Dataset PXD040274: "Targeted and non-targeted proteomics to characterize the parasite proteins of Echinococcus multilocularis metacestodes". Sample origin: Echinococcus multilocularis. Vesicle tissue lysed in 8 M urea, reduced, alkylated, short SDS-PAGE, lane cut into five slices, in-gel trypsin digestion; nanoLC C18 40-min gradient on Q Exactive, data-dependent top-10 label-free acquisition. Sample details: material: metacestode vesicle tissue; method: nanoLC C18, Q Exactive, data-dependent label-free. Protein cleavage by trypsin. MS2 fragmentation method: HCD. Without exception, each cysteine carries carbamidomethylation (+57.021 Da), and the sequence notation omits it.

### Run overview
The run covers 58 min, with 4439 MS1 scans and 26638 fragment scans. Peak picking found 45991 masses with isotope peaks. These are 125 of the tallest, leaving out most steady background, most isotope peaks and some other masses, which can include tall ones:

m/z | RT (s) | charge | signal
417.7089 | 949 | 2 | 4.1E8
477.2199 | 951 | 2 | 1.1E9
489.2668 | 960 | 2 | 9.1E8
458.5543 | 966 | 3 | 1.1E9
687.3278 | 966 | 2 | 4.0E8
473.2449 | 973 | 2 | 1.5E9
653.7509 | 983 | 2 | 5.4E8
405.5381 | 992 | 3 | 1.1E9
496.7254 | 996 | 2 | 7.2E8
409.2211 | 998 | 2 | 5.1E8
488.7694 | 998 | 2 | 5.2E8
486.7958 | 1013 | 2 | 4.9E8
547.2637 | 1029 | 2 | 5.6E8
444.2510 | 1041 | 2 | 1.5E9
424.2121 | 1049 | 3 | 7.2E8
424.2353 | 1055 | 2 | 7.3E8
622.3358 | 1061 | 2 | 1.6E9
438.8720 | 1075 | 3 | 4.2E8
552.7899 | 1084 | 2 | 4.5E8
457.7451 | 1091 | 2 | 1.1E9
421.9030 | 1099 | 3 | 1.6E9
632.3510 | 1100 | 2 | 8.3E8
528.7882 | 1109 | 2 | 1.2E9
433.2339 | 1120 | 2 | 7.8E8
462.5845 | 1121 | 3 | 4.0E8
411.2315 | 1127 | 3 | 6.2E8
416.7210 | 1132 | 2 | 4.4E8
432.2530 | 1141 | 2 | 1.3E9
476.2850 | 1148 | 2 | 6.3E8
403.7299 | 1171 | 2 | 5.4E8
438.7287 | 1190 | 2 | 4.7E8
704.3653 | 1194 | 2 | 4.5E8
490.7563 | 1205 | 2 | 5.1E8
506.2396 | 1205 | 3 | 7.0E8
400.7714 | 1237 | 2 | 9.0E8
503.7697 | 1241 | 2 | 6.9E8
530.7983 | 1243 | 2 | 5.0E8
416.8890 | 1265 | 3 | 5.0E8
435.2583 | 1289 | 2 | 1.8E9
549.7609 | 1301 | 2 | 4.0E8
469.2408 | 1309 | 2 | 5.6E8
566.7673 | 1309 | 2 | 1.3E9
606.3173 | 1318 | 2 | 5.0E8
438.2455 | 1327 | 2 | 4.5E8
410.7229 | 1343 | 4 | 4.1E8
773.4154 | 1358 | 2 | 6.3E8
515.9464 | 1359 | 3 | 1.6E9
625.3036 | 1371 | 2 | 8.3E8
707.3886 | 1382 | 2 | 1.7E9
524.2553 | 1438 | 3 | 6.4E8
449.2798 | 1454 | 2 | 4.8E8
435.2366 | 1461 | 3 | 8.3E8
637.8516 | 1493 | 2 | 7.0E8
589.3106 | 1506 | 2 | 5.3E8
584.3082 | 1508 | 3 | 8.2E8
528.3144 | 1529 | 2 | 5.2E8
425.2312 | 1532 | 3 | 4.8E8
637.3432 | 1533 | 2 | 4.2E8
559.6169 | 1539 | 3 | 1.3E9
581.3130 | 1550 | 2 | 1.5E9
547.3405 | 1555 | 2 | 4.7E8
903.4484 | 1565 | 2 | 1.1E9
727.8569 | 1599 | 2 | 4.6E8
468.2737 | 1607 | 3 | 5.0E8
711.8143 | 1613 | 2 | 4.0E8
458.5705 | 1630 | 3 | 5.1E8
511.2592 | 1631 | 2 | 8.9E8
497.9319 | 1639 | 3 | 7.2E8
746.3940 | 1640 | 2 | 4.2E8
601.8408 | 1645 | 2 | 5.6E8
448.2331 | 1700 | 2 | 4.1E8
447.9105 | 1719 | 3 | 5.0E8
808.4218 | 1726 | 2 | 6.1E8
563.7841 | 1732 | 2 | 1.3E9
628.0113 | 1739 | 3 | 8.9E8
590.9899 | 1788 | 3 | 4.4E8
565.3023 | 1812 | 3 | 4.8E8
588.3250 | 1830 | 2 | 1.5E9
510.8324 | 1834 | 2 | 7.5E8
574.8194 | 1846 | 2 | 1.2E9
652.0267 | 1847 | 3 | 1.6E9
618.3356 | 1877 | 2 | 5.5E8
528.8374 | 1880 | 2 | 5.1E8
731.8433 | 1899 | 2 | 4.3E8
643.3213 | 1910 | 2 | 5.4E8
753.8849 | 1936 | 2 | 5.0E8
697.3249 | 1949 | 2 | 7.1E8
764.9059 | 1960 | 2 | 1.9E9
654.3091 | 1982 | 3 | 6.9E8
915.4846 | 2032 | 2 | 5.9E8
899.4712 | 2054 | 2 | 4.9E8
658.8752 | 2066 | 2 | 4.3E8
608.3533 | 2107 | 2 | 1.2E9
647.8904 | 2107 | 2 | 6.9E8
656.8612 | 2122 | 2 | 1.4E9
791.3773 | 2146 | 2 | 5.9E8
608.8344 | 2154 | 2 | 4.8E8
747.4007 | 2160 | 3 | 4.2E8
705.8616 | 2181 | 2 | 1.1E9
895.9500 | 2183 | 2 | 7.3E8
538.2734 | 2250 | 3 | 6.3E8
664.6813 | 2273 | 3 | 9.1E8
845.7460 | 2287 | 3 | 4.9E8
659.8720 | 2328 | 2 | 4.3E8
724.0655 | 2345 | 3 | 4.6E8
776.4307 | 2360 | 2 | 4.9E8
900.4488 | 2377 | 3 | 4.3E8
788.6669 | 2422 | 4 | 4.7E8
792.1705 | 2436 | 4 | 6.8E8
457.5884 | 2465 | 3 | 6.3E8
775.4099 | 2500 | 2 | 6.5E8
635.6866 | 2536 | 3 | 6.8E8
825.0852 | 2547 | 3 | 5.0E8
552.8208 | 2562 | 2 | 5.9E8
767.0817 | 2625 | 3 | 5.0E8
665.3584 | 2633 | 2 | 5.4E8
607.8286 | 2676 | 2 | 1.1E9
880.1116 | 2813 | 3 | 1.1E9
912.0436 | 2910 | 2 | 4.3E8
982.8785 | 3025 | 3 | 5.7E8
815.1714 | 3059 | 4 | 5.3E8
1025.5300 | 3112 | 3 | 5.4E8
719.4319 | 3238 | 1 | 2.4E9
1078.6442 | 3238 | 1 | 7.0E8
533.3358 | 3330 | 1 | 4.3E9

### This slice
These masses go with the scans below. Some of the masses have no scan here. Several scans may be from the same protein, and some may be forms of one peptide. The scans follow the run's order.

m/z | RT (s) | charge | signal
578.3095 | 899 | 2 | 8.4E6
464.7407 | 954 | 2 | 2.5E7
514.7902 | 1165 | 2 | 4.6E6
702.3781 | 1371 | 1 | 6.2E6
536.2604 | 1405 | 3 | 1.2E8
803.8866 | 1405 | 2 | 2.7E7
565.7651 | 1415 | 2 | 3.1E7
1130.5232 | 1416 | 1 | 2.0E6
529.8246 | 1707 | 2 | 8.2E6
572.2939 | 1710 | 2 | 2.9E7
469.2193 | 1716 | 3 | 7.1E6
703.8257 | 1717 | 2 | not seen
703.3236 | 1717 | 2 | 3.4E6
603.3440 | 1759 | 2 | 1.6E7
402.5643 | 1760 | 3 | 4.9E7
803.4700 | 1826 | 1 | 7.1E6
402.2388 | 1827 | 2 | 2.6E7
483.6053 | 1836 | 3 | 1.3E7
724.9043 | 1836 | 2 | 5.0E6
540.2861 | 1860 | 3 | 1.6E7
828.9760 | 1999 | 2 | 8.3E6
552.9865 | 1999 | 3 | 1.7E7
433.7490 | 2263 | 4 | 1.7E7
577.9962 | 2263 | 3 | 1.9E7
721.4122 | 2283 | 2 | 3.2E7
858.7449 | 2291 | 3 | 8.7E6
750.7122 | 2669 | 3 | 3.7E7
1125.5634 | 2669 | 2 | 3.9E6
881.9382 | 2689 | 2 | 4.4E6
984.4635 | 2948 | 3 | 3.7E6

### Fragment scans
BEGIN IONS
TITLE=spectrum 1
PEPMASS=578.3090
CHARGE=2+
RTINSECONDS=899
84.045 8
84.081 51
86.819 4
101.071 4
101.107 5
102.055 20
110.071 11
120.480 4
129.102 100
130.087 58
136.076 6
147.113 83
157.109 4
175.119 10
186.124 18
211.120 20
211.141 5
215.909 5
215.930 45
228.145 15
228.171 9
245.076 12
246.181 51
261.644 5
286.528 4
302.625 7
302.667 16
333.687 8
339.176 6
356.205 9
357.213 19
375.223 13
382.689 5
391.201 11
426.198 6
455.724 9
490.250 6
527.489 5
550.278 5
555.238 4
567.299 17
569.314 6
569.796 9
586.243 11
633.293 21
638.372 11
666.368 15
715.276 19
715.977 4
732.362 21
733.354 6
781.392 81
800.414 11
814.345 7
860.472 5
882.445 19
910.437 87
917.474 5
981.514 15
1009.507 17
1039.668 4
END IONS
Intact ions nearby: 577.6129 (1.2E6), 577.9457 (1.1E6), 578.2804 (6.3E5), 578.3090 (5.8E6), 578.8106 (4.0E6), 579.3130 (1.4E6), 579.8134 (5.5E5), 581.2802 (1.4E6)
Possible peptides:
* ARQPNVDEVK (99%)
From: 1 acyl sn glycerol 3 phosphate acyltransferase (EmuJ_000439000, A0A068Y4E7)
Fragment ions: 129.102 [y1-H2O], 910.437 [b8], 147.113 [y1], 781.392 [b7], 130.087 [y1-NH3], 246.181 [y2], 84.081 [imm. K-NH3], 102.055 [imm. E], 211.120 [b2-NH3], 357.213 [y3-H2O], 882.445 [a8], 1009.507 [b9], 567.299 [b5], 981.514 [a9], 666.368 [b6], 228.145 [b2], 375.223 [y3], 245.076 [internal DE], 638.372 [a6], 391.201 [b7++], 800.414 [y7], 455.724 [b8++], 356.205 [b3], 569.796 [p-NH3++], 228.171 [y2-H2O], 333.687 [b6++], 84.045 [imm. E-H2O], 426.198 [internal PNVD], 490.250 [y4], 339.176 [b3-NH3], 550.278 [b5-NH3], 382.689 [b7-NH3++], 101.107 [imm. K], 101.071 [imm. Q], 555.238 [internal PNVDE]
Another precursor seems to contribute: RPCGDEVGKVNENTR (3+, m/z 577.61): 175.119 [y1], 586.243 [b5], 633.293 [y5], 732.362 [y6], 814.345 [b7], 917.474 [y8]

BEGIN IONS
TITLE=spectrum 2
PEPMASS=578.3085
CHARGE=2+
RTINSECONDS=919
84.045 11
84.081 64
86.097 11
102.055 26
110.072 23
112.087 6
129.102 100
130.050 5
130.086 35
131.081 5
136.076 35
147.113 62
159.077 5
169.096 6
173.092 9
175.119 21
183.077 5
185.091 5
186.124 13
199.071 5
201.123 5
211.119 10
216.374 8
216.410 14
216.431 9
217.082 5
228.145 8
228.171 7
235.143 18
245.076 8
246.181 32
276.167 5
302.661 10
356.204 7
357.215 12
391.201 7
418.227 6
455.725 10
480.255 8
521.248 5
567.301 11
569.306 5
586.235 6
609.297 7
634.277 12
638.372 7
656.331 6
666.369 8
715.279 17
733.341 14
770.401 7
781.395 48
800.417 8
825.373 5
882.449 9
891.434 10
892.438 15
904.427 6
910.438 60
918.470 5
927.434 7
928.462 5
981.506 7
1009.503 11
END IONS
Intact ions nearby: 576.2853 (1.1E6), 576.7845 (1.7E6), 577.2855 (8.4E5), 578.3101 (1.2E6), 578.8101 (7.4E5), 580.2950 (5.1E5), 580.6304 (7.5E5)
Same precursor as scan 1 and at about the same time. Recurring here: scan 1's b7, b7++, b8, b8++, b9, y1, y2 and y7.
Possible peptides:
* ARQPNVDEVK (99%)
From: 1 acyl sn glycerol 3 phosphate acyltransferase (EmuJ_000439000, A0A068Y4E7)
Fragment ions: 129.102 [y1-H2O], 84.081 [imm. K-NH3], 147.113 [y1], 910.438 [b8], 781.395 [b7], 130.086 [y1-NH3], 246.181 [y2], 102.055 [imm. E], 357.215 [y3-H2O], 84.045 [imm. E-H2O], 1009.503 [b9], 567.301 [b5], 455.725 [b8++], 211.119 [b2-NH3], 228.145 [b2], 666.369 [b6], 800.417 [y7], 981.506 [a9], 391.201 [b7++], 638.372 [a6], 356.204 [b3], 228.171 [y2-H2O], 112.087 [imm. R-NH3], 569.306 [p-H2O++]

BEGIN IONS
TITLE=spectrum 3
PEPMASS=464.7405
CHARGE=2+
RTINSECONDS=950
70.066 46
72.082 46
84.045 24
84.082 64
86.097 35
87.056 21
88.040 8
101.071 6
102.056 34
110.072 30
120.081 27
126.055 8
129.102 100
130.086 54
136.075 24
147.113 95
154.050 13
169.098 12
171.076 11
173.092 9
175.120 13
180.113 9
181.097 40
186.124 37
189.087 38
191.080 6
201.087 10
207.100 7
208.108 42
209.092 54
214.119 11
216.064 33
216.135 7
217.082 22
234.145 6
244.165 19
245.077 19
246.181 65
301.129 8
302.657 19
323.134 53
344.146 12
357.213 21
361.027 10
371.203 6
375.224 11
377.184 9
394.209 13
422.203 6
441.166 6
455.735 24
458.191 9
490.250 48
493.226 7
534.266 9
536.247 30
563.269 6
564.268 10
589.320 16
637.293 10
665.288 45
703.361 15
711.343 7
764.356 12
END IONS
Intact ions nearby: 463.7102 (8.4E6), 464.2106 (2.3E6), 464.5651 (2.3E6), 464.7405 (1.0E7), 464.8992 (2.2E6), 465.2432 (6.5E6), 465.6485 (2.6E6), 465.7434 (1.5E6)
Compared with scan 1, this peptide measures about 227.14 Da lighter. Shared peaks include that scan's y1, y2, y3 and y4.
Possible peptides:
* QPNVDEVK (99%)
From: 1 acyl sn glycerol 3 phosphate acyltransferase (EmuJ_000439000, A0A068Y4E7)
Fragment ions: 129.102 [y1-H2O], 147.113 [y1], 246.181 [y2], 84.082 [imm. K-NH3], 130.086 [y1-NH3], 209.092 [b2-NH3], 323.134 [b3-NH3], 490.250 [y4], 70.066 [imm. P], 72.082 [imm. V], 665.288 [b6-H2O], 208.108 [b2-H2O], 186.124 [internal NV-CO], 102.056 [imm. E], 536.247 [b5-H2O], 84.045 [imm. E-H2O], 455.735 [p-H2O++], 217.082 [internal DE-CO], 87.056 [imm. N], 357.213 [y3-H2O], 245.077 [internal DE], 589.320 [y5], 703.361 [y6], 344.146 [internal VDE], 764.356 [b7-H2O], 375.224 [y3], 214.119 [internal NV], 458.191 [internal NVDE], 88.040 [imm. D], 422.203 [b4-NH3], 101.071 [a1]

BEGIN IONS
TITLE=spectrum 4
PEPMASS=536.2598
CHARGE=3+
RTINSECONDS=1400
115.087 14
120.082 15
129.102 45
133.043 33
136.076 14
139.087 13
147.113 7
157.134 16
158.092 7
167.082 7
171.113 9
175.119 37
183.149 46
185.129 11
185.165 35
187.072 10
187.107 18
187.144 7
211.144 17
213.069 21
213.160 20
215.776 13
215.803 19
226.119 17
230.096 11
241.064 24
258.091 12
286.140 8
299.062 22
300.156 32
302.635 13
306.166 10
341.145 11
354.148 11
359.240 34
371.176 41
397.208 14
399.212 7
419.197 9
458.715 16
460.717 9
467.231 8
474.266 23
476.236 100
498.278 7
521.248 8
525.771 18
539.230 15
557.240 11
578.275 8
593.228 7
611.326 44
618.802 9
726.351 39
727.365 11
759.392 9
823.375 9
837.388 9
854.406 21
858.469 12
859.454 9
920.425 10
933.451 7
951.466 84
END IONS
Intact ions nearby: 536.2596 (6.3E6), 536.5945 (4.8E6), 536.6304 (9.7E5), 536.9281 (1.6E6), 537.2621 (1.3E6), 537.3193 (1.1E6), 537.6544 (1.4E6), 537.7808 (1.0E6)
Possible peptides:
* CPIADVPQDHDALR (99%)
From: 1 acyl sn glycerol 3 phosphate acyltransferase (EmuJ_000439000, A0A068Y4E7)
Fragment ions: 476.236 [y8++], 951.466 [y8], 183.149 [internal PI-CO], 611.326 [y5], 371.176 [b3], 726.351 [y6], 175.119 [y1], 359.240 [y3], 133.043 [a1], 300.156 [internal IAD], 474.266 [y4], 854.406 [y7], 525.771 [y9++], 226.119 [internal PQ], 211.144 [internal PI], 157.134 [internal IA-CO], 539.230 [b5-H2O], 397.208 [internal PIAD], 258.091 [b2], 185.129 [internal IA], 230.096 [a2], 557.240 [b5], 341.145 [internal PQD], 306.166 [y5++], 187.072 [internal AD], 419.197 [y7-NH3++], 837.388 [y7-NH3], 618.802 [y11++], 467.231 [y8-H2O++], 286.140 [internal ADV], 158.092 [y1-NH3], 933.451 [y8-H2O], 593.228 [internal PQDHD]

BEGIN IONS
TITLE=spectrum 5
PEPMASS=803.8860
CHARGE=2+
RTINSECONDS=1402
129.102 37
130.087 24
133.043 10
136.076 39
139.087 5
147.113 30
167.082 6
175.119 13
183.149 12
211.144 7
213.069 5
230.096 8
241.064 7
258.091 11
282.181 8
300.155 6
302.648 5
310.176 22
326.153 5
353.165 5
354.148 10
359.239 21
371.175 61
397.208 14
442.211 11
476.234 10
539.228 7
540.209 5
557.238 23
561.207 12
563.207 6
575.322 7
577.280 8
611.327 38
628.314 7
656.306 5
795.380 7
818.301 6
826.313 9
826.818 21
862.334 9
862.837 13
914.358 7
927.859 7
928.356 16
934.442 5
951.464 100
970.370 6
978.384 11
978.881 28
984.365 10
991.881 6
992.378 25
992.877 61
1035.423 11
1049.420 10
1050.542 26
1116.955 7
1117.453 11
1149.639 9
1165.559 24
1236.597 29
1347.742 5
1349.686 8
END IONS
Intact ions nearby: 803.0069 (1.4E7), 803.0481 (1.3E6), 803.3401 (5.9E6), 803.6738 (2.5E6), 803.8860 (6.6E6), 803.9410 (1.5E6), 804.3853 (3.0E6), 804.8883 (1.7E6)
Same neutral mass as scan 4, in a different charge state and at about the same time. Recurring here: that scan's b2, b3, b5, y1, y3, y5, y8 and y8++.
Possible peptides:
* CPIADVPQDHDALR (99%)
From: 1 acyl sn glycerol 3 phosphate acyltransferase (EmuJ_000439000, A0A068Y4E7)
Fragment ions: 951.464 [y8], 371.175 [b3], 611.327 [y5], 1236.597 [y11], 1050.542 [y9], 1165.559 [y10], 557.238 [b5], 359.239 [y3], 397.208 [internal PIAD], 175.119 [y1], 183.149 [internal PI-CO], 258.091 [b2], 442.211 [b4], 476.234 [y8++], 133.043 [a1], 1349.686 [y12], 230.096 [a2], 282.181 [internal PIA], 211.144 [internal PI], 795.380 [p-NH3++], 628.314 [a6], 539.228 [b5-H2O], 300.155 [internal IAD], 656.306 [b6], 353.165 [b3-H2O], 934.442 [y8-NH3]

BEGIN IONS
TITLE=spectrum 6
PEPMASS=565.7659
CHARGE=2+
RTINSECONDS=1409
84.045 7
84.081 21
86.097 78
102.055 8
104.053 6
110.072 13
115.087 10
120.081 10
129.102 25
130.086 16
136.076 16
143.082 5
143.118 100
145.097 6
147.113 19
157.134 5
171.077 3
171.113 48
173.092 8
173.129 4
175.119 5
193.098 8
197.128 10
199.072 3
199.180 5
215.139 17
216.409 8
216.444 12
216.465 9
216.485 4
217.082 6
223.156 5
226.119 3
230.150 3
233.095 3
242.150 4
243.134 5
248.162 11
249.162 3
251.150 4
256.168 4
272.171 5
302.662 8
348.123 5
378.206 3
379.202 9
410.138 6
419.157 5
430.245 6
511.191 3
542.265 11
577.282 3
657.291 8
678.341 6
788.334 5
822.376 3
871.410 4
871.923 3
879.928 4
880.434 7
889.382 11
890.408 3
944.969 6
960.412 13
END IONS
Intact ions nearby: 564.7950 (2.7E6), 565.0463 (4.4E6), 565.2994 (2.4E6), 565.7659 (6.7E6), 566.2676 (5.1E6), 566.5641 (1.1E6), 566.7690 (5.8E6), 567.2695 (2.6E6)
Possible peptides:
* AVATMDYMTK (99%)
From: 1 acyl sn glycerol 3 phosphate acyltransferase (EmuJ_000439000, A0A068Y4E7)
Fragment ions: 143.118 [a2], 171.113 [b2], 129.102 [y1-H2O], 84.081 [imm. K-NH3], 147.113 [y1], 136.076 [imm. Y], 130.086 [y1-NH3], 960.412 [y8], 542.265 [y4], 248.162 [y2], 889.382 [y7], 379.202 [y3], 173.092 [internal AT], 657.291 [y5], 410.138 [internal MDY], 145.097 [internal AT-CO], 104.053 [imm. M], 348.123 [internal TMD], 788.334 [y6], 419.157 [internal ATMD], 242.150 [b3], 230.150 [y2-H2O], 233.095 [internal TM]

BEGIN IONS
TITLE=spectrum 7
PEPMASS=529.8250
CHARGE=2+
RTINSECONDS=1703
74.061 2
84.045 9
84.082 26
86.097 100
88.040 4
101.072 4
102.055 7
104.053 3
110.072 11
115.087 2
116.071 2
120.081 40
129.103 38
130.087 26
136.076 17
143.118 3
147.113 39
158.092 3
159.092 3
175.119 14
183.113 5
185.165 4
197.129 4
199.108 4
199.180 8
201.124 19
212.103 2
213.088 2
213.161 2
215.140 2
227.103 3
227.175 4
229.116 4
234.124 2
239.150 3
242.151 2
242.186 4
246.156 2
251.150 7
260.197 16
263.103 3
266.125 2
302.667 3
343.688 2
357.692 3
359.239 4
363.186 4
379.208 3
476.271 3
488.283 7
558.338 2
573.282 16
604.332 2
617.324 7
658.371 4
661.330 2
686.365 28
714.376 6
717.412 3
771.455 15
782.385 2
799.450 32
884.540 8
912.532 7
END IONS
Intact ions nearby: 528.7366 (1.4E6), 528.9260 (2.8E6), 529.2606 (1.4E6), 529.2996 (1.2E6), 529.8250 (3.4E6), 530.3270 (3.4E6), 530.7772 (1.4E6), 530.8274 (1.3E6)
Possible peptides:
* VRGMELLLK (99%)
From: 1 acyl sn glycerol 3 phosphate acyltransferase (EmuJ_000439000, A0A068Y4E7)
Fragment ions: 86.097 [imm. L/I], 147.113 [y1], 129.103 [y1-H2O], 799.450 [b7], 686.365 [b6], 84.082 [imm. K-NH3], 130.087 [y1-NH3], 260.197 [y2], 573.282 [b5], 771.455 [a7], 84.045 [imm. E-H2O], 199.180 [internal LL-CO], 884.540 [a8], 912.532 [b8], 102.055 [imm. E], 242.186 [y2-H2O], 227.175 [internal LL], 658.371 [a6], 239.150 [b2-NH3], 104.053 [imm. M], 343.688 [b6++]

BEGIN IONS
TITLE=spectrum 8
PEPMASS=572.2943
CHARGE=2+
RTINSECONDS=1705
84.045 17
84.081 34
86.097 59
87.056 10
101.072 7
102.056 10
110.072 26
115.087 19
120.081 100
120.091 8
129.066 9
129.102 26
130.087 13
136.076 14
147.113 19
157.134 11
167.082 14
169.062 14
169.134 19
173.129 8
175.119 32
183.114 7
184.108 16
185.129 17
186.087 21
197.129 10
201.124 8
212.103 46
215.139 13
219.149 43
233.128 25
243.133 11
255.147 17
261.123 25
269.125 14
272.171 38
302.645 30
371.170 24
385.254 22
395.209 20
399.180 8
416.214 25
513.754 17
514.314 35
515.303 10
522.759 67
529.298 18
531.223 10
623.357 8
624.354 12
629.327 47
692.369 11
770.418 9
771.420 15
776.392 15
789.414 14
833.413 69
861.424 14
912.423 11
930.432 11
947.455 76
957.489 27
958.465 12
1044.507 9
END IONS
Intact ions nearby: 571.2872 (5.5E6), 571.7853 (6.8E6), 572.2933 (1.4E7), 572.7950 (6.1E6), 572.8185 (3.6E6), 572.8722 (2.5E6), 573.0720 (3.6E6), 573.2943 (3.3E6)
Possible peptides:
* VPNGFDELPR (99%)
From: 1 acyl sn glycerol 3 phosphate acyltransferase (EmuJ_000439000, A0A068Y4E7)
Fragment ions: 120.081 [imm. F], 947.455 [y8], 833.413 [y7], 522.759 [y9++], 86.097 [imm. L/I], 629.327 [y5], 212.103 [internal PN], 272.171 [y2], 175.119 [y1], 385.254 [y3], 169.134 [a2], 255.147 [y2-NH3], 513.754 [y9-H2O++], 84.045 [imm. E-H2O], 184.108 [internal PN-CO], 776.392 [y6], 269.125 [internal PNG], 215.139 [internal EL-CO], 930.432 [y8-NH3], 243.133 [internal EL], 531.223 [internal PNGFD], 87.056 [imm. N], 102.056 [imm. E], 197.129 [b2], 1044.507 [y9]

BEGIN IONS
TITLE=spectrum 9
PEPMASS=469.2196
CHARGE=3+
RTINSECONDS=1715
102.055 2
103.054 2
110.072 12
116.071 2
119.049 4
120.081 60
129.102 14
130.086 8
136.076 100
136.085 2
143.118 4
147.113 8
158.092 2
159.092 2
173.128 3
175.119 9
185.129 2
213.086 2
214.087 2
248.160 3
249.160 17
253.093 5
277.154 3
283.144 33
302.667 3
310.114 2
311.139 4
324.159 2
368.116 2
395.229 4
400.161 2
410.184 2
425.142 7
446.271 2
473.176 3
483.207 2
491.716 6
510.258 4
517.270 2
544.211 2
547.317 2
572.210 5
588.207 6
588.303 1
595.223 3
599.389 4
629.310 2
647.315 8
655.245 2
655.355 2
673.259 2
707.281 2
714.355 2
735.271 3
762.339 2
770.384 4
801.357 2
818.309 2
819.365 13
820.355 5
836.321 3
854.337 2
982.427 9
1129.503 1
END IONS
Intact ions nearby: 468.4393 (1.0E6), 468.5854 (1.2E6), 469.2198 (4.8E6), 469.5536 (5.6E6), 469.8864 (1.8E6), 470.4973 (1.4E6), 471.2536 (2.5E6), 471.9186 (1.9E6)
Possible peptides:
* IYFYGDHDFTK (99%)
From: 1 acyl sn glycerol 3 phosphate acyltransferase (EmuJ_000439000, A0A068Y4E7)
Fragment ions: 136.076 [imm. Y], 120.081 [imm. F], 283.144 [internal YF-CO], 249.160 [a2], 129.102 [y1-H2O], 819.365 [y7], 110.072 [imm. H], 982.427 [y8], 147.113 [y1], 647.315 [y5], 130.086 [y1-NH3], 425.142 [internal GDHD], 491.716 [y8++], 253.093 [internal DH], 510.258 [y4], 395.229 [y3], 311.139 [internal YF], 248.160 [y2], 277.154 [b2], 473.176 [internal YGDH], 410.184 [y7++], 483.207 [y8-NH3++], 310.114 [internal GDH], 400.161 [internal HDF], 801.357 [y7-H2O], 629.310 [y5-H2O], 324.159 [y5++], 762.339 [y6], 116.071 [y2-NH3++], 1129.503 [y9]

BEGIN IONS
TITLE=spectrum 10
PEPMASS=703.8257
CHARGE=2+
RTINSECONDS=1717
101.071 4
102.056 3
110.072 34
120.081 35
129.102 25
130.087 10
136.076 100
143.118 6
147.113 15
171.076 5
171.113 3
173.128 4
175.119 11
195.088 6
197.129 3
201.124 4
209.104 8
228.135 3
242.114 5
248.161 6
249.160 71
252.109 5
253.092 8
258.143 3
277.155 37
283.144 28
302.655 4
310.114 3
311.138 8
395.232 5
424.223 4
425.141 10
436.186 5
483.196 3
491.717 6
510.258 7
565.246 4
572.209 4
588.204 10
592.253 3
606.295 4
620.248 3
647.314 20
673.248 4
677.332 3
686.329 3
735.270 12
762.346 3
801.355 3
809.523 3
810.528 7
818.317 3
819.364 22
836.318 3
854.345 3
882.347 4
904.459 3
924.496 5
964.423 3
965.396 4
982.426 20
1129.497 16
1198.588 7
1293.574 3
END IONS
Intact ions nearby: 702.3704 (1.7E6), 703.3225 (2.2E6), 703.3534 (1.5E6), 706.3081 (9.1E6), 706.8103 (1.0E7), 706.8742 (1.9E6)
Possible peptides:
* IYFYGDHDFTK at M+1 (99%)
From: 1 acyl sn glycerol 3 phosphate acyltransferase (EmuJ_000439000, A0A068Y4E7)
Fragment ions: 136.076 [imm. Y], 249.160 [a2], 277.155 [b2], 120.081 [imm. F], 110.072 [imm. H], 283.144 [internal YF-CO], 129.102 [y1-H2O], 819.364 [y7], 647.314 [y5], 982.426 [y8], 1129.497 [y9], 147.113 [y1], 130.087 [y1-NH3], 425.141 [internal GDHD], 253.092 [internal DH], 311.138 [internal YF], 510.258 [y4], 491.717 [y8++], 248.161 [y2], 395.232 [y3], 965.396 [y8-NH3], 565.246 [y9++], 424.223 [b3], 964.423 [y8-H2O], 762.346 [y6], 801.355 [y7-H2O], 310.114 [internal GDH]

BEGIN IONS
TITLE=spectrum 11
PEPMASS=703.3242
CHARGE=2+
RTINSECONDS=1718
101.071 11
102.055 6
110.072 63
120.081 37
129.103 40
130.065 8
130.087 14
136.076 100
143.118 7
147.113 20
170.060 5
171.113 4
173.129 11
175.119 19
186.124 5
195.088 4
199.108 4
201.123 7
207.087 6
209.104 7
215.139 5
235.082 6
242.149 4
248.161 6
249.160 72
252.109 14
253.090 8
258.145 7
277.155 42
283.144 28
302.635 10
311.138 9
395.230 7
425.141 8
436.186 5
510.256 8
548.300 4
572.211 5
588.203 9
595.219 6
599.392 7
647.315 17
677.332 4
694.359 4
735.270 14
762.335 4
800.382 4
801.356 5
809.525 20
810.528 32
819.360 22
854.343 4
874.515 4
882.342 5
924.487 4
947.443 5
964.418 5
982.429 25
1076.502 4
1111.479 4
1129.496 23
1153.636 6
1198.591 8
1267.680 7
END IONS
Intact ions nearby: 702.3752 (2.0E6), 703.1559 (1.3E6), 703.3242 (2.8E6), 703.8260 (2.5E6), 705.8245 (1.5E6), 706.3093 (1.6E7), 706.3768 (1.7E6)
Same neutral mass as scan 9, at another charge and at about the same time. Shared peaks include that scan's y2, y3, y4, y5, y6, y7, y8 and y9.
Possible peptides:
* IYFYGDHDFTK (99%)
From: 1 acyl sn glycerol 3 phosphate acyltransferase (EmuJ_000439000, A0A068Y4E7)
Fragment ions: 136.076 [imm. Y], 249.160 [a2], 110.072 [imm. H], 277.155 [b2], 129.103 [y1-H2O], 120.081 [imm. F], 283.144 [internal YF-CO], 982.429 [y8], 1129.496 [y9], 819.360 [y7], 147.113 [y1], 647.315 [y5], 130.087 [y1-NH3], 311.138 [internal YF], 425.141 [internal GDHD], 510.256 [y4], 395.230 [y3], 248.161 [y2], 801.356 [y7-H2O], 964.418 [y8-H2O], 1111.479 [y9-H2O], 762.335 [y6]

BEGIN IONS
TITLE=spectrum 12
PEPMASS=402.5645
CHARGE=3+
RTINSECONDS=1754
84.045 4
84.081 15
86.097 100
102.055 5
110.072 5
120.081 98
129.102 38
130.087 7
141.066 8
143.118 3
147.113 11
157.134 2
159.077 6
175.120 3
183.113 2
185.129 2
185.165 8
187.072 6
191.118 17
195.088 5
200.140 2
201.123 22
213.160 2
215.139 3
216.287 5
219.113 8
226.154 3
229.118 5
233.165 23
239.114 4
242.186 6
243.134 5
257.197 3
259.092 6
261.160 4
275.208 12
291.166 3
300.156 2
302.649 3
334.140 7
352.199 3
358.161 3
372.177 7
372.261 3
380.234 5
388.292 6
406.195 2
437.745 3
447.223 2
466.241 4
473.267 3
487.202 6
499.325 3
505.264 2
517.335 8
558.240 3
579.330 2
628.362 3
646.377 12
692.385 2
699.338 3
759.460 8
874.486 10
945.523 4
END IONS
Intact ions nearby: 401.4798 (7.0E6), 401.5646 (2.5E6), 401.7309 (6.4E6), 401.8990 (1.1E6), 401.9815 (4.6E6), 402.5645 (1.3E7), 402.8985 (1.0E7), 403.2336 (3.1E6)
Possible peptides:
* LFADLEEIKK (99%)
From: 1 acyl sn glycerol 3 phosphate acyltransferase (EmuJ_000439000, A0A068Y4E7)
Fragment ions: 86.097 [imm. L/I], 120.081 [imm. F], 129.102 [y1-H2O], 233.165 [a2], 201.123 [internal DL-CO], 191.118 [internal FA-CO], 84.081 [imm. K-NH3], 646.377 [y5], 275.208 [y2], 147.113 [y1], 874.486 [y7], 219.113 [internal FA], 759.460 [y6], 517.335 [y4], 130.087 [y1-NH3], 334.140 [internal FAD], 372.177 [internal LEE], 187.072 [internal AD], 159.077 [internal AD-CO], 242.186 [internal IK], 388.292 [y3], 259.092 [internal EE], 487.202 [internal DLEE], 102.055 [imm. E], 243.134 [internal LE], 380.234 [y6++], 229.118 [internal DL], 945.523 [y8], 261.160 [b2], 84.045 [imm. E-H2O], 473.267 [y8++], 499.325 [y4-H2O], 358.161 [internal DLE], 628.362 [y5-H2O], 215.139 [internal LE-CO], 437.745 [y7++], 257.197 [y2-H2O], 300.156 [internal ADL], 447.223 [b4]
Another precursor seems to contribute: THINLIVIGHVDSGK (4+, m/z 401.48): 239.114 [b2], 291.166 [y3], 352.199 [b3], 406.195 [y4], 466.241 [b4], 505.264 [y5], 699.338 [y7]

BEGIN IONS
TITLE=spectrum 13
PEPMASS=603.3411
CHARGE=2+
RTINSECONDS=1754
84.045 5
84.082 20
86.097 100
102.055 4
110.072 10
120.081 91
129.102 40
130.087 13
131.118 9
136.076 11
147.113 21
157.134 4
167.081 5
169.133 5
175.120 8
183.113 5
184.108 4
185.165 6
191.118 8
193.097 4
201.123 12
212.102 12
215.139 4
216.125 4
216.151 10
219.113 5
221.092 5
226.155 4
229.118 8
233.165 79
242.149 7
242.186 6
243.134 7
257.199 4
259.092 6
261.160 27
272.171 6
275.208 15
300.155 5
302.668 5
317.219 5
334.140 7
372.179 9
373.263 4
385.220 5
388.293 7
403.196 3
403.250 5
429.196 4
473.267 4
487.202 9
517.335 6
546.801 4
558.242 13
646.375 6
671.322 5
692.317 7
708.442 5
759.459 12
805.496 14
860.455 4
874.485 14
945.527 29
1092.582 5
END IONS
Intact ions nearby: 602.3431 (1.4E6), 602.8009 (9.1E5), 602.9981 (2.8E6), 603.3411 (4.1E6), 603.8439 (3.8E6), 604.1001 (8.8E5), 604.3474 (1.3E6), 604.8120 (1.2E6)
Same neutral mass as scan 12, in a different charge state and at about the same time. The peaks in common include scan 12's y2, y3, y4, y5, y6, y7, y8 and y8++.
Possible peptides:
* LFADLEEIKK (99%)
From: 1 acyl sn glycerol 3 phosphate acyltransferase (EmuJ_000439000, A0A068Y4E7)
Fragment ions: 86.097 [imm. L/I], 120.081 [imm. F], 233.165 [a2], 129.102 [y1-H2O], 945.527 [y8], 261.160 [b2], 147.113 [y1], 84.082 [imm. K-NH3], 275.208 [y2], 874.485 [y7], 130.087 [y1-NH3], 201.123 [internal DL-CO], 759.459 [y6], 372.179 [internal LEE], 487.202 [internal DLEE], 229.118 [internal DL], 191.118 [internal FA-CO], 388.293 [y3], 243.134 [internal LE], 334.140 [internal FAD], 646.375 [y5], 259.092 [internal EE], 242.186 [internal IK], 517.335 [y4], 300.155 [internal ADL], 219.113 [internal FA], 84.045 [imm. E-H2O], 1092.582 [y9], 215.139 [internal LE-CO], 473.267 [y8++], 102.055 [imm. E], 546.801 [y9++], 257.199 [y2-H2O], 429.196 [internal ADLE]

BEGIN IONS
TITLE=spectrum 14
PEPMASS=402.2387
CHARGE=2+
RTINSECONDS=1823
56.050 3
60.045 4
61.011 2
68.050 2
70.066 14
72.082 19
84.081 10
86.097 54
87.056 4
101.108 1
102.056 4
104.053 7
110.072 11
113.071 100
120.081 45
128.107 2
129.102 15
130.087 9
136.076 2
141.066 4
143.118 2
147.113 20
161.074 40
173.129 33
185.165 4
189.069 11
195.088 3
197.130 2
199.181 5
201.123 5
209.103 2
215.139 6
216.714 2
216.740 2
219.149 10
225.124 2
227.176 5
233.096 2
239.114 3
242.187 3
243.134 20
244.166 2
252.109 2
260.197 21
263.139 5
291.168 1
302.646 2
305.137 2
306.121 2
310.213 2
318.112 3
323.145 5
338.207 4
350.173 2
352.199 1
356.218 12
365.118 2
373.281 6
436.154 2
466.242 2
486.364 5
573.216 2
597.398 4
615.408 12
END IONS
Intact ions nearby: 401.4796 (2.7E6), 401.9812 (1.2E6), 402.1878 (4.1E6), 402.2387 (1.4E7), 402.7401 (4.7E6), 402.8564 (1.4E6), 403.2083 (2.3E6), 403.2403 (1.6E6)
Relative to scan 7, this peptide measures about 255.17 Da lighter. Shared peaks include that scan's y1 and y2. Moved by the same mass: that scan's b5 to 318.112 (b3 here).
Possible peptides:
* GMELLLK (99%)
From: 1 acyl sn glycerol 3 phosphate acyltransferase (EmuJ_000439000, A0A068Y4E7)
Fragment ions: 86.097 [imm. L/I], 161.074 [a2], 260.197 [y2], 147.113 [y1], 129.102 [y1-H2O], 356.218 [internal ELL], 615.408 [y5], 189.069 [b2], 84.081 [imm. K-NH3], 130.087 [y1-NH3], 104.053 [imm. M], 373.281 [y3], 486.364 [y4], 338.207 [internal ELL-H2O], 102.056 [imm. E], 597.398 [y5-H2O], 242.187 [y2-H2O], 318.112 [b3], 101.108 [imm. K]

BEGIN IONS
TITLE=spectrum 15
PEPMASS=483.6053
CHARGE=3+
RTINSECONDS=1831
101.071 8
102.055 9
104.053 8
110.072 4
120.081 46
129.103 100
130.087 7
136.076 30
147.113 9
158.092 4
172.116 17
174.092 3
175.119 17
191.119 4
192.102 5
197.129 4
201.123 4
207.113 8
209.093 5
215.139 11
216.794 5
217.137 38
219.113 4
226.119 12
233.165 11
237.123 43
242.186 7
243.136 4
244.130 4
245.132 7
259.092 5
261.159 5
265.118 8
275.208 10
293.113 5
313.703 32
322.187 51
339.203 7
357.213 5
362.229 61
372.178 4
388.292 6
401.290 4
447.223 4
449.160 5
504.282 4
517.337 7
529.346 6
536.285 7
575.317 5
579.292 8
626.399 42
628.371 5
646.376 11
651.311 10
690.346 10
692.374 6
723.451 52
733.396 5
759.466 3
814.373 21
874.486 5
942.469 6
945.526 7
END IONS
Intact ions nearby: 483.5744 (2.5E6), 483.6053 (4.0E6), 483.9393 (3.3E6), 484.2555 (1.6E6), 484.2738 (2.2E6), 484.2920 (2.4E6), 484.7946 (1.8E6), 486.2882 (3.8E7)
Against scan 12, this peptide measures about 243.12 Da heavier. Recurring here: that scan's y1, y2, y3, y4, y5, y6, y7 and y8. Shifted by that mass: that scan's b2 to 504.282 (b4 here), b4 to 690.346 (b6 here).
Possible peptides:
* DKLFADLEEIKK (99%)
From: 1 acyl sn glycerol 3 phosphate acyltransferase (EmuJ_000439000, A0A068Y4E7)
Fragment ions: 129.103 [y1-H2O], 120.081 [imm. F], 226.119 [b2-H2O], 646.376 [y5], 275.208 [y2], 690.346 [b6], 102.055 [imm. E], 147.113 [y1], 579.292 [b10-NH3++], 130.087 [y1-NH3], 339.203 [b3-H2O], 517.337 [y4], 945.526 [y8], 388.292 [y3], 357.213 [b3], 628.371 [y5-H2O], 874.486 [y7], 575.317 [b5], 244.130 [b2], 504.282 [b4], 759.466 [y6]
Another precursor seems to contribute: TYELKYDVDFR (3+, m/z 483.57): 175.119 [y1], 265.118 [b2], 322.187 [y2], 536.285 [y4], 651.311 [y5], 814.373 [y6], 942.469 [y7]

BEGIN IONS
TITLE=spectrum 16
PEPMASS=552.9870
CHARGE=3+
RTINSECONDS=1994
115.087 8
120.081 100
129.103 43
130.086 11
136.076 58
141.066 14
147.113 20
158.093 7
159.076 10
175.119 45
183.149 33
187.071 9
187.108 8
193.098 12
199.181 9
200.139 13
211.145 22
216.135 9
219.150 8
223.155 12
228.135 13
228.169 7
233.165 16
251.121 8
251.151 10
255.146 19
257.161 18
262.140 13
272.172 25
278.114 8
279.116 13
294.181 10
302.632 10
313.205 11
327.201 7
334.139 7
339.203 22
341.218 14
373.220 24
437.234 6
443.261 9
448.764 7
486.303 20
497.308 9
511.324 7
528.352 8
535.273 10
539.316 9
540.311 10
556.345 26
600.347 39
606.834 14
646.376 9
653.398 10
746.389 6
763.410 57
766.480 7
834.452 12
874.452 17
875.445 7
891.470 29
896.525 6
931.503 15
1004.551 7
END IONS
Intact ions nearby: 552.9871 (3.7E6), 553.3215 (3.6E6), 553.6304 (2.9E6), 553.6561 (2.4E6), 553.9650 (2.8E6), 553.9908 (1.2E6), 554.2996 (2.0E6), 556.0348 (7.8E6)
Possible peptides:
* SKNLLPLQYNLTPR (98%)
From: 1 acyl sn glycerol 3 phosphate acyltransferase (EmuJ_000439000, A0A068Y4E7)
Fragment ions: 136.076 [imm. Y], 763.410 [y6], 175.119 [y1], 600.347 [y5], 183.149 [internal LP-CO], 891.470 [y7], 556.345 [b5], 272.172 [y2], 373.220 [y3], 211.145 [internal LP], 339.203 [internal PLQ], 486.303 [y4], 255.146 [y2-NH3], 341.218 [internal NLL], 200.139 [internal NL-CO], 228.135 [internal NL], 653.398 [b6], 216.135 [b2], 443.261 [b4], 539.316 [b5-NH3], 528.352 [a5], 278.114 [internal YN], 1004.551 [y8], 327.201 [b6++], 158.093 [y1-NH3], 766.480 [b7], 437.234 [y7-H2O++], 746.389 [y6-NH3]

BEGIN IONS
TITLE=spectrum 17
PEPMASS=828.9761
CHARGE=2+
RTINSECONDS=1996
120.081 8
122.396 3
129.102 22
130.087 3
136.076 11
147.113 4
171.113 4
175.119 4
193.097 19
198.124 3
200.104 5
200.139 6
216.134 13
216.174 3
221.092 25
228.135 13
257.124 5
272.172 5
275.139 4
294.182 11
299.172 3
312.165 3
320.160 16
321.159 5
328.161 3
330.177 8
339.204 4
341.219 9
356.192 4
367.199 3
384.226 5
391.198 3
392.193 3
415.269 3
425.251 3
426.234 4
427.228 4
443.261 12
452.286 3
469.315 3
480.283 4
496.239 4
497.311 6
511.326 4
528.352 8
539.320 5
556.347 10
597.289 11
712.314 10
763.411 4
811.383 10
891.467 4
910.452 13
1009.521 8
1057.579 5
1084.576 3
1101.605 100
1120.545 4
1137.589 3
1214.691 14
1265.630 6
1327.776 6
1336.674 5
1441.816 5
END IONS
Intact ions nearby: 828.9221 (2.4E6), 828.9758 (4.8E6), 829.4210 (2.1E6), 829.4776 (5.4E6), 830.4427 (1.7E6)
The same neutral mass as scan 16, at another charge and at about the same time. The peaks in common include that scan's b2, b4, b5, y1, y2, y6 and y7.
Possible peptides:
* SKNLLPLQYNLTPR (99%)
From: 1 acyl sn glycerol 3 phosphate acyltransferase (EmuJ_000439000, A0A068Y4E7)
Fragment ions: 1101.605 [y9], 1214.691 [y10], 228.135 [internal NL], 216.134 [b2], 443.261 [b4], 136.076 [imm. Y], 556.347 [b5], 341.219 [internal NLL], 528.352 [a5], 330.177 [b3], 200.139 [internal NL-CO], 1327.776 [y11], 1441.816 [y12], 539.320 [b5-NH3], 272.172 [y2], 426.234 [b4-NH3], 356.192 [y3-NH3], 763.411 [y6], 891.467 [y7], 339.204 [internal PLQ], 175.119 [y1], 198.124 [b2-H2O], 452.286 [internal LPLQ], 415.269 [a4], 312.165 [b3-H2O], 1084.576 [y9-NH3], 469.315 [internal KNLL], 425.251 [b4-H2O]
Another precursor seems to contribute: GYVAGAQVVVDTSDFK (2+, m/z 828.42): 147.113 [y1], 221.092 [b2], 294.182 [y2], 320.160 [b3], 391.198 [b4], 496.239 [y4], 597.289 [y5], 712.314 [y6], 811.383 [y7], 910.452 [y8], 1009.521 [y9], 1265.630 [y12], 1336.674 [y13]

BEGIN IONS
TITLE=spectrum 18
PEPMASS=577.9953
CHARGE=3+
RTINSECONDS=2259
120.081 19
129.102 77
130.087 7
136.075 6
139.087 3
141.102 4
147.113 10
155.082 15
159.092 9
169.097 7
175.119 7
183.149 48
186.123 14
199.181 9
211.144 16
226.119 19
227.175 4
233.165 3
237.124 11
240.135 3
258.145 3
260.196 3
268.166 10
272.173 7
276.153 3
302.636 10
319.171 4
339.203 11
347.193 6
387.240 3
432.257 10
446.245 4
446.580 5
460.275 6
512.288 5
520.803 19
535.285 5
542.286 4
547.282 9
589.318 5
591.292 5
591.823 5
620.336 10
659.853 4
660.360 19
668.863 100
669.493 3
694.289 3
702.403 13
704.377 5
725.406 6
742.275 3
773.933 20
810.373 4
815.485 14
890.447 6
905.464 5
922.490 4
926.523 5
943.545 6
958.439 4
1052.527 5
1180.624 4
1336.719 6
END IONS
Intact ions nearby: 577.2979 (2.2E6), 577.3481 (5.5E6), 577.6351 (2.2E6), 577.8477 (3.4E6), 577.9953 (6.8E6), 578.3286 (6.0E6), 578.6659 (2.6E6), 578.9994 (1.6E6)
Possible peptides:
* GKPIPGLFSYLMRPR (99%)
From: 1 acyl sn glycerol 3 phosphate acyltransferase (EmuJ_000439000, A0A068Y4E7)
Fragment ions: 668.863 [y11++], 773.933 [y13++], 120.081 [imm. F], 186.123 [b2], 620.336 [y10++], 268.166 [internal IPG], 272.173 [y2], 175.119 [y1], 169.097 [b2-NH3], 725.406 [y12++], 136.075 [imm. Y], 1336.719 [y11], 591.823 [y9++], 535.285 [y8++], 905.464 [y7-NH3], 1052.527 [y8-NH3], 922.490 [y7], 659.853 [y11-H2O++], 542.286 [y4-NH3]
Another precursor seems to contribute: LPQILELAEK (2+, m/z 577.35): 147.113 [y1], 211.144 [b2], 276.153 [y2], 339.203 [b3], 347.193 [y3], 460.275 [y4], 589.318 [y5], 702.403 [y6], 815.485 [y7], 943.545 [y8]

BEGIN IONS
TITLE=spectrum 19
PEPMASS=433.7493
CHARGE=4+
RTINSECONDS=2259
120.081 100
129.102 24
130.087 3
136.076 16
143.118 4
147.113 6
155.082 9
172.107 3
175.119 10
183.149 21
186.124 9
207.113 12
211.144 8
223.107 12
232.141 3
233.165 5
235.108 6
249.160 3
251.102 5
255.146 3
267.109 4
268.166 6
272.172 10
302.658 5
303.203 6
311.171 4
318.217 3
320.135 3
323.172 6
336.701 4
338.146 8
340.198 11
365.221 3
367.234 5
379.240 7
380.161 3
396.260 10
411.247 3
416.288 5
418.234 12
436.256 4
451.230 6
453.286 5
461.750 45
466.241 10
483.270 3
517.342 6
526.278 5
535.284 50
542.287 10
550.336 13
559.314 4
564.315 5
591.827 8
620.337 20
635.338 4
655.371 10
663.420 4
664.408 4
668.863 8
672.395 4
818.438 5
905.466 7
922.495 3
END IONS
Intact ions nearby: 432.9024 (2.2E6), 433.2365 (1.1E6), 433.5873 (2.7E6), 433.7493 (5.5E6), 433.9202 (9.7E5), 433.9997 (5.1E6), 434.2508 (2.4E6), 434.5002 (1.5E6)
Same neutral mass as scan 18, at another charge and at about the same time. Recurring here: scan 18's b2, y1, y2, y7, y8++, y9++, y10++ and y11++.
Possible peptides:
* GKPIPGLFSYLMRPR (99%)
From: 1 acyl sn glycerol 3 phosphate acyltransferase (EmuJ_000439000, A0A068Y4E7)
Fragment ions: 120.081 [imm. F], 535.284 [y8++], 461.750 [y7++], 183.149 [internal PI-CO], 620.337 [y10++], 136.076 [imm. Y], 550.336 [b6], 207.113 [internal FS-CO], 223.107 [internal SY-CO], 418.234 [y6++], 272.172 [y2], 542.287 [y4-NH3], 655.371 [y5-NH3], 175.119 [y1], 396.260 [b4], 155.082 [internal PG], 186.124 [b2], 668.863 [y11++], 211.144 [internal PI], 591.827 [y9++], 905.466 [y7-NH3], 268.166 [internal IPG], 235.108 [internal FS], 251.102 [internal SY], 818.438 [y6-NH3], 526.278 [y8-H2O++], 559.314 [y4], 672.395 [y5], 336.701 [y5++], 663.420 [b7], 365.221 [internal PIPG], 255.146 [y2-NH3], 922.495 [y7], 411.247 [y3-NH3]
Another precursor seems to contribute: EHALLAFTLGVK (3+, m/z 433.59): 147.113 [y1], 267.109 [b2], 303.203 [y3], 338.146 [b3], 416.288 [y4], 451.230 [b4], 564.315 [b5], 664.408 [y6]

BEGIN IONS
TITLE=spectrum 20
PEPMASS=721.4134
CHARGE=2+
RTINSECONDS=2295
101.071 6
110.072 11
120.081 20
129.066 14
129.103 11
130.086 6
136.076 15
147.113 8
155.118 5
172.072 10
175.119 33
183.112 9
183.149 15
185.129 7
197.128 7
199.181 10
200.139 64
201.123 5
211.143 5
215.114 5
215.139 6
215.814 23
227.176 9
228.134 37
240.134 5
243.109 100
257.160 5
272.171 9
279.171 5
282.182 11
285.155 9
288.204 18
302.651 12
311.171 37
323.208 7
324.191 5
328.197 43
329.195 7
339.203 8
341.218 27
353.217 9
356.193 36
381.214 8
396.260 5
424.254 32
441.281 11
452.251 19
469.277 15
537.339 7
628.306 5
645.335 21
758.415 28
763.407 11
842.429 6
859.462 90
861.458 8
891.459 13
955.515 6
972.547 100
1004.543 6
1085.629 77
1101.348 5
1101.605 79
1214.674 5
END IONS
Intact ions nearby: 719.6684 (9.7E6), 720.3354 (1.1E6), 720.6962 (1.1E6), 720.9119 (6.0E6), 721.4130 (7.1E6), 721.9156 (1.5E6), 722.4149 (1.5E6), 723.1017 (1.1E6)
Against scan 17, the neutral mass is about 215.13 Da lighter. Shared peaks include scan 17's y1, y2, y6, y7 and y9. Shifted by that mass: that scan's b4 to 228.134 (b2 here), b5 to 341.218 (b3 here).
Possible peptides:
* NLLPLQYNLTPR (98%)
From: 1 acyl sn glycerol 3 phosphate acyltransferase (EmuJ_000439000, A0A068Y4E7)
Fragment ions: 1101.605 [y9], 200.139 [a2], 228.134 [b2], 356.193 [y3-NH3], 175.119 [y1], 341.218 [b3], 469.277 [y4-NH3], 136.076 [imm. Y], 891.459 [y7], 763.407 [y6], 272.171 [y2], 339.203 [internal PLQ], 323.208 [b3-H2O], 1004.543 [y8], 101.071 [imm. Q], 324.191 [b3-NH3]
Another precursor seems to contribute: AGNILITLNNEIR (2+, m/z 720.91): 129.066 [b2], 243.109 [b3], 288.204 [y2], 645.335 [y5], 758.415 [y6], 859.462 [y7], 972.547 [y8], 1085.629 [y9]

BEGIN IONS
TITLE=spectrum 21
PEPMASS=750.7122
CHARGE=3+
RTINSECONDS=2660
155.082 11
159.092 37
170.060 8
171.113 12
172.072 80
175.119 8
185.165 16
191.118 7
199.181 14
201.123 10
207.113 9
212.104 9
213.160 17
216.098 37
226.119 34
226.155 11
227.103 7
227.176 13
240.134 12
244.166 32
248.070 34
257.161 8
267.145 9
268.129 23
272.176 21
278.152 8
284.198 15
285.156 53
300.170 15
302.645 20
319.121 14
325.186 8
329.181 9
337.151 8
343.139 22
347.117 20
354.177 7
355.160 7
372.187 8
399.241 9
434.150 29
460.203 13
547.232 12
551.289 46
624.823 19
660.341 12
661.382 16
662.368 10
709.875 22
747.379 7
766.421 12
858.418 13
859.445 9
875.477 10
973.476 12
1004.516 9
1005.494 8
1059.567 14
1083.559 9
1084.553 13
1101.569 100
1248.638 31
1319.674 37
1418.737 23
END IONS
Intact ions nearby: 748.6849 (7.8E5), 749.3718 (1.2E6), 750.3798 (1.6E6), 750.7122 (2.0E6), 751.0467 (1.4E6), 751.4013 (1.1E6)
Possible peptides:
* NGLSCWIVAFPEVDRFNPK at M+1 (99%)
From: 1 acyl sn glycerol 3 phosphate acyltransferase (EmuJ_000439000, A0A068Y4E7)
Fragment ions: 1101.569 [y9], 172.072 [b2], 285.156 [b3], 551.289 [y9++], 159.092 [imm. W], 1319.674 [y11], 248.070 [internal SC], 244.166 [y2], 1248.638 [y10], 434.150 [internal SCW], 1418.737 [y12], 268.129 [b3-NH3], 709.875 [y12++], 272.176 [internal WI-CO], 347.117 [internal CW], 624.823 [y10++], 213.160 [internal IV], 661.382 [y5], 185.165 [internal IV-CO], 284.198 [internal IVA], 300.170 [internal WI], 319.121 [internal CW-CO], 1084.553 [y9-H2O isotope], 460.203 [internal CWI], 171.113 [internal GL], 547.232 [internal LSCW], 660.341 [y11++], 766.421 [y13++], 226.155 [y2-H2O], 201.123 [internal LS], 875.477 [y7], 267.145 [b3-H2O], 1083.559 [y9-H2O], 212.104 [internal NP], 1004.516 [y8], 399.241 [internal WIV], 372.187 [b4], 257.161 [a3], 227.103 [internal PE], 354.177 [b4-H2O], 355.160 [b4-NH3]

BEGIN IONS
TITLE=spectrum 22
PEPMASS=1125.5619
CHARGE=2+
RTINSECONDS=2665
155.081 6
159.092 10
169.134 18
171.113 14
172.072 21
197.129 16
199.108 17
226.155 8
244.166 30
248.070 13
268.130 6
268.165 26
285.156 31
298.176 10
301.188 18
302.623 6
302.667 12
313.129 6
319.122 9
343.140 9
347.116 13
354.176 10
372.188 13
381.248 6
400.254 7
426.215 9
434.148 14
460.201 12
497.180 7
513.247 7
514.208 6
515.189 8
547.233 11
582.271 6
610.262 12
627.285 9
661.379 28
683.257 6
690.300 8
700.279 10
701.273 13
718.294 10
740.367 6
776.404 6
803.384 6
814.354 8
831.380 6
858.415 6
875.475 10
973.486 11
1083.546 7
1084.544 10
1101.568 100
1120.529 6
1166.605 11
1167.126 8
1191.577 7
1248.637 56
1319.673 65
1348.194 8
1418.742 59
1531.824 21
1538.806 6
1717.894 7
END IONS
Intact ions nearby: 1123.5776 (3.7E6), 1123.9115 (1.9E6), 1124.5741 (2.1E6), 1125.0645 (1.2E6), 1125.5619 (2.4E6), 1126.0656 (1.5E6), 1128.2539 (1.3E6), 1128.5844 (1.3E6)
Possible peptides:
* NGLSCWIVAFPEVDRFNPK at M+1 (99%)
From: 1 acyl sn glycerol 3 phosphate acyltransferase (EmuJ_000439000, A0A068Y4E7)
Fragment ions: 1101.568 [y9], 1319.673 [y11], 1418.742 [y12], 1248.637 [y10], 285.156 [b3], 244.166 [y2], 661.379 [y5], 1531.824 [y13], 172.072 [b2], 434.148 [internal SCW], 171.113 [internal GL], 347.116 [internal CW], 372.188 [b4], 248.070 [internal SC], 701.273 [b6-NH3], 460.201 [internal CWI], 547.233 [internal LSCW], 718.294 [b6], 354.176 [b4-H2O], 159.092 [imm. W], 1084.544 [y9-NH3], 875.475 [y7], 319.122 [internal CW-CO], 515.189 [b5-NH3], 814.354 [b7-NH3], 226.155 [y2-H2O], 690.300 [a6], 1717.894 [y14], 776.404 [y6], 803.384 [a7], 514.208 [b5-H2O], 831.380 [b7], 268.130 [b3-NH3]

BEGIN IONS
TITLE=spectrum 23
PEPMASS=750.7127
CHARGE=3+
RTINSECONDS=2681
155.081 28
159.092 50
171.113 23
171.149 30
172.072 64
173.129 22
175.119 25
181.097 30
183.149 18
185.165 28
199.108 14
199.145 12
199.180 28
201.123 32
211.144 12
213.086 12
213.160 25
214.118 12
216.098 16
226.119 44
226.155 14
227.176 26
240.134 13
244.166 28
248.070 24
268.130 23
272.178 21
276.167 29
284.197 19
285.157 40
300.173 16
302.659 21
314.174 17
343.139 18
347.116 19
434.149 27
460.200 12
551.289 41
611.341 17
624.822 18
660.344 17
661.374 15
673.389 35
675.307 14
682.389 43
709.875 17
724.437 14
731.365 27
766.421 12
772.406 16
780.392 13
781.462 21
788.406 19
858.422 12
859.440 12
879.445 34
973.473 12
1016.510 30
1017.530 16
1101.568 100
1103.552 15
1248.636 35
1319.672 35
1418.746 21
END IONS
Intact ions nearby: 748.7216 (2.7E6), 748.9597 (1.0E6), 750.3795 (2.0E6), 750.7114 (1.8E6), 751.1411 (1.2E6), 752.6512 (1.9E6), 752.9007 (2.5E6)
Possible peptides:
* NGLSCWIVAFPEVDRFNPK at M+1 (99%)
From: 1 acyl sn glycerol 3 phosphate acyltransferase (EmuJ_000439000, A0A068Y4E7)
Fragment ions: 1101.568 [y9], 172.072 [b2], 159.092 [imm. W], 551.289 [y9++], 285.157 [b3], 1319.672 [y11], 1248.636 [y10], 244.166 [y2], 434.149 [internal SCW], 268.130 [b3-NH3], 1418.746 [y12], 284.197 [internal IVA], 624.822 [y10++], 709.875 [y12++], 660.344 [y11++], 661.374 [y5], 226.155 [y2-H2O], 460.200 [internal CWI], 766.421 [y13++]

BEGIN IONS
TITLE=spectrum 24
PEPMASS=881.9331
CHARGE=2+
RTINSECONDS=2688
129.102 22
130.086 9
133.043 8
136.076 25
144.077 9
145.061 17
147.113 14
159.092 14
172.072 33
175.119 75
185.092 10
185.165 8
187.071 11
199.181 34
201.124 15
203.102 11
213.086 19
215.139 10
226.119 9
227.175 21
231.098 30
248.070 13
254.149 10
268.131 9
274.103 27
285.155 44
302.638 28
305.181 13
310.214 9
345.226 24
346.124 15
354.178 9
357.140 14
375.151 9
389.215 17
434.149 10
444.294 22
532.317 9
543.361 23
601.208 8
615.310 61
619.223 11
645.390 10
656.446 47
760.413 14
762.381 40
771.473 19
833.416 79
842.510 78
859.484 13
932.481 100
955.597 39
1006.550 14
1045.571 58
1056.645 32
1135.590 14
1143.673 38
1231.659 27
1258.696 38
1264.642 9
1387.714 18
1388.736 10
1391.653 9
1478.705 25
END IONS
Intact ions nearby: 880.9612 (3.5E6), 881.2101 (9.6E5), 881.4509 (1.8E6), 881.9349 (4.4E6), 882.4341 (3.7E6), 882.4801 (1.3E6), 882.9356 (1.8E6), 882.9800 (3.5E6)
Possible peptides:
* NGLSCWIVAFPEVDR (99%)
From: 1 acyl sn glycerol 3 phosphate acyltransferase (EmuJ_000439000, A0A068Y4E7)
Fragment ions: 932.481 [y8], 833.416 [y7], 175.119 [y1], 615.310 [y5], 1045.571 [y9], 285.155 [b3], 762.381 [y6], 172.072 [b2], 1231.659 [y10], 1478.705 [y12], 389.215 [y3], 159.092 [imm. W], 434.149 [internal SCW], 268.131 [b3-NH3], 144.077 [a2], 354.178 [b4-H2O], 133.043 [imm. C(cam)]
Another precursor seems to contribute: SGETEDSTIADIVVGLR (2+, m/z 881.45): 145.061 [b2], 274.103 [b3], 345.226 [y3], 375.151 [b4], 444.294 [y4], 543.361 [y5], 619.223 [b6], 656.446 [y6], 771.473 [y7], 842.510 [y8], 955.597 [y9], 1056.645 [y10], 1143.673 [y11], 1258.696 [y12]

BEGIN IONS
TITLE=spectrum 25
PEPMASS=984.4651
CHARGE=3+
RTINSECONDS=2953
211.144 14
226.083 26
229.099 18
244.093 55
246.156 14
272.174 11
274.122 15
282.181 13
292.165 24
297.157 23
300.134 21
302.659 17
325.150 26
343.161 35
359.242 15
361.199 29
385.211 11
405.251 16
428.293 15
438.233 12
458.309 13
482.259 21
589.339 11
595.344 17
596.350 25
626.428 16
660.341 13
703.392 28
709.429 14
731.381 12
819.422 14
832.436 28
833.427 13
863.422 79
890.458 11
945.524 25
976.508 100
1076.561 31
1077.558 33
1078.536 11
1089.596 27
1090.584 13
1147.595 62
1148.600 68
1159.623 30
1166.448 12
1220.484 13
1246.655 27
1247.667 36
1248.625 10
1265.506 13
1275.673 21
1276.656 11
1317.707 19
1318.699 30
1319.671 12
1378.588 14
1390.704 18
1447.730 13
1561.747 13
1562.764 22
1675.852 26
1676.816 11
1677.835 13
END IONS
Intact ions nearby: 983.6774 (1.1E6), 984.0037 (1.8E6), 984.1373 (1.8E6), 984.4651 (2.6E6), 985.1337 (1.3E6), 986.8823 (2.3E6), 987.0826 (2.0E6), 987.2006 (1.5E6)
Possible peptides:
* ENVLFMCNHQSTVDWIICNMVIAR at M+1 (85%)
* ENVLFMCN[Deamidated]HQSTVDWIICNMVIAR (10%)
From: 1 acyl sn glycerol 3 phosphate acyltransferase (EmuJ_000439000, A0A068Y4E7)
Fragment ions (top candidate): 976.508 [y8], 863.422 [y7], 244.093 [b2], 343.161 [b3], 703.392 [y6], 1089.596 [y9], 226.083 [b2-H2O], 325.150 [b3-H2O], 1275.673 [y10], 1390.704 [y11], 359.242 [y3], 246.156 [y2], 458.309 [y4], 1677.835 [y14], 438.233 [b4-H2O]

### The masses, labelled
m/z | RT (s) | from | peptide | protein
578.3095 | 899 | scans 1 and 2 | ARQPNVDEVK | 1 acyl sn glycerol 3 phosphate acyltransferase (A0A068Y4E7)
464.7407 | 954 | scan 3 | QPNVDEVK | 1 acyl sn glycerol 3 phosphate acyltransferase (A0A068Y4E7)
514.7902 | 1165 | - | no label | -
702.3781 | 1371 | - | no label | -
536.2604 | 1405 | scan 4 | CPIADVPQDHDALR | 1 acyl sn glycerol 3 phosphate acyltransferase (A0A068Y4E7)
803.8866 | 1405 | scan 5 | CPIADVPQDHDALR | 1 acyl sn glycerol 3 phosphate acyltransferase (A0A068Y4E7)
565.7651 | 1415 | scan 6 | AVATMDYMTK | 1 acyl sn glycerol 3 phosphate acyltransferase (A0A068Y4E7)
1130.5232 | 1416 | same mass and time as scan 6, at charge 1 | AVATMDYMTK | 1 acyl sn glycerol 3 phosphate acyltransferase (A0A068Y4E7)
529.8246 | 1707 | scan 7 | VRGMELLLK | 1 acyl sn glycerol 3 phosphate acyltransferase (A0A068Y4E7)
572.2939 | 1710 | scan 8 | VPNGFDELPR | 1 acyl sn glycerol 3 phosphate acyltransferase (A0A068Y4E7)
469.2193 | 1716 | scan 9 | IYFYGDHDFTK | 1 acyl sn glycerol 3 phosphate acyltransferase (A0A068Y4E7)
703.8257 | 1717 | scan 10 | IYFYGDHDFTK at M+1 | 1 acyl sn glycerol 3 phosphate acyltransferase (A0A068Y4E7)
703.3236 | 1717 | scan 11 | IYFYGDHDFTK | 1 acyl sn glycerol 3 phosphate acyltransferase (A0A068Y4E7)
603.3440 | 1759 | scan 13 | LFADLEEIKK | 1 acyl sn glycerol 3 phosphate acyltransferase (A0A068Y4E7)
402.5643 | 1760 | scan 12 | LFADLEEIKK | 1 acyl sn glycerol 3 phosphate acyltransferase (A0A068Y4E7)
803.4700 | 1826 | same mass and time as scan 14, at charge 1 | GMELLLK | 1 acyl sn glycerol 3 phosphate acyltransferase (A0A068Y4E7)
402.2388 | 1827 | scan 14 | GMELLLK | 1 acyl sn glycerol 3 phosphate acyltransferase (A0A068Y4E7)
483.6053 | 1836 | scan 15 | DKLFADLEEIKK | 1 acyl sn glycerol 3 phosphate acyltransferase (A0A068Y4E7)
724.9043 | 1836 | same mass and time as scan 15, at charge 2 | DKLFADLEEIKK | 1 acyl sn glycerol 3 phosphate acyltransferase (A0A068Y4E7)
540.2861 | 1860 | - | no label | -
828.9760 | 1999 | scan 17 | SKNLLPLQYNLTPR | 1 acyl sn glycerol 3 phosphate acyltransferase (A0A068Y4E7)
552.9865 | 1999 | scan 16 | SKNLLPLQYNLTPR | 1 acyl sn glycerol 3 phosphate acyltransferase (A0A068Y4E7)
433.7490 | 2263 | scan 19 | GKPIPGLFSYLMRPR | 1 acyl sn glycerol 3 phosphate acyltransferase (A0A068Y4E7)
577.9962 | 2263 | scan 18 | GKPIPGLFSYLMRPR | 1 acyl sn glycerol 3 phosphate acyltransferase (A0A068Y4E7)
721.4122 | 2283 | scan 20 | NLLPLQYNLTPR | 1 acyl sn glycerol 3 phosphate acyltransferase (A0A068Y4E7)
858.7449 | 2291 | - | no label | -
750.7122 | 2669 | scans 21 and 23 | NGLSCWIVAFPEVDRFNPK at M+1 | 1 acyl sn glycerol 3 phosphate acyltransferase (A0A068Y4E7)
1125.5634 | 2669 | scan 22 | NGLSCWIVAFPEVDRFNPK at M+1 | 1 acyl sn glycerol 3 phosphate acyltransferase (A0A068Y4E7)
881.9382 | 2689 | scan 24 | NGLSCWIVAFPEVDR | 1 acyl sn glycerol 3 phosphate acyltransferase (A0A068Y4E7)
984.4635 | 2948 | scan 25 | ENVLFMCNHQSTVDWIICNMVIAR at M+1 | 1 acyl sn glycerol 3 phosphate acyltransferase (A0A068Y4E7)

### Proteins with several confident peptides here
- Scans 1, 2, 3, 4, 5, 6, 7, 8, 9, 10, 11, 12, 13, 14, 15, 16, 17, 18, 19, 20, 21, 22, 23, 24 and 25: 16 peptides of 1 acyl sn glycerol 3 phosphate acyltransferase (EmuJ_000439000, A0A068Y4E7). These scans cover residues 65-75, 78-101, 144-172, 186-208, 235-249, 258-271, 282-293, 296-305 and 317-326 of its 424 residues.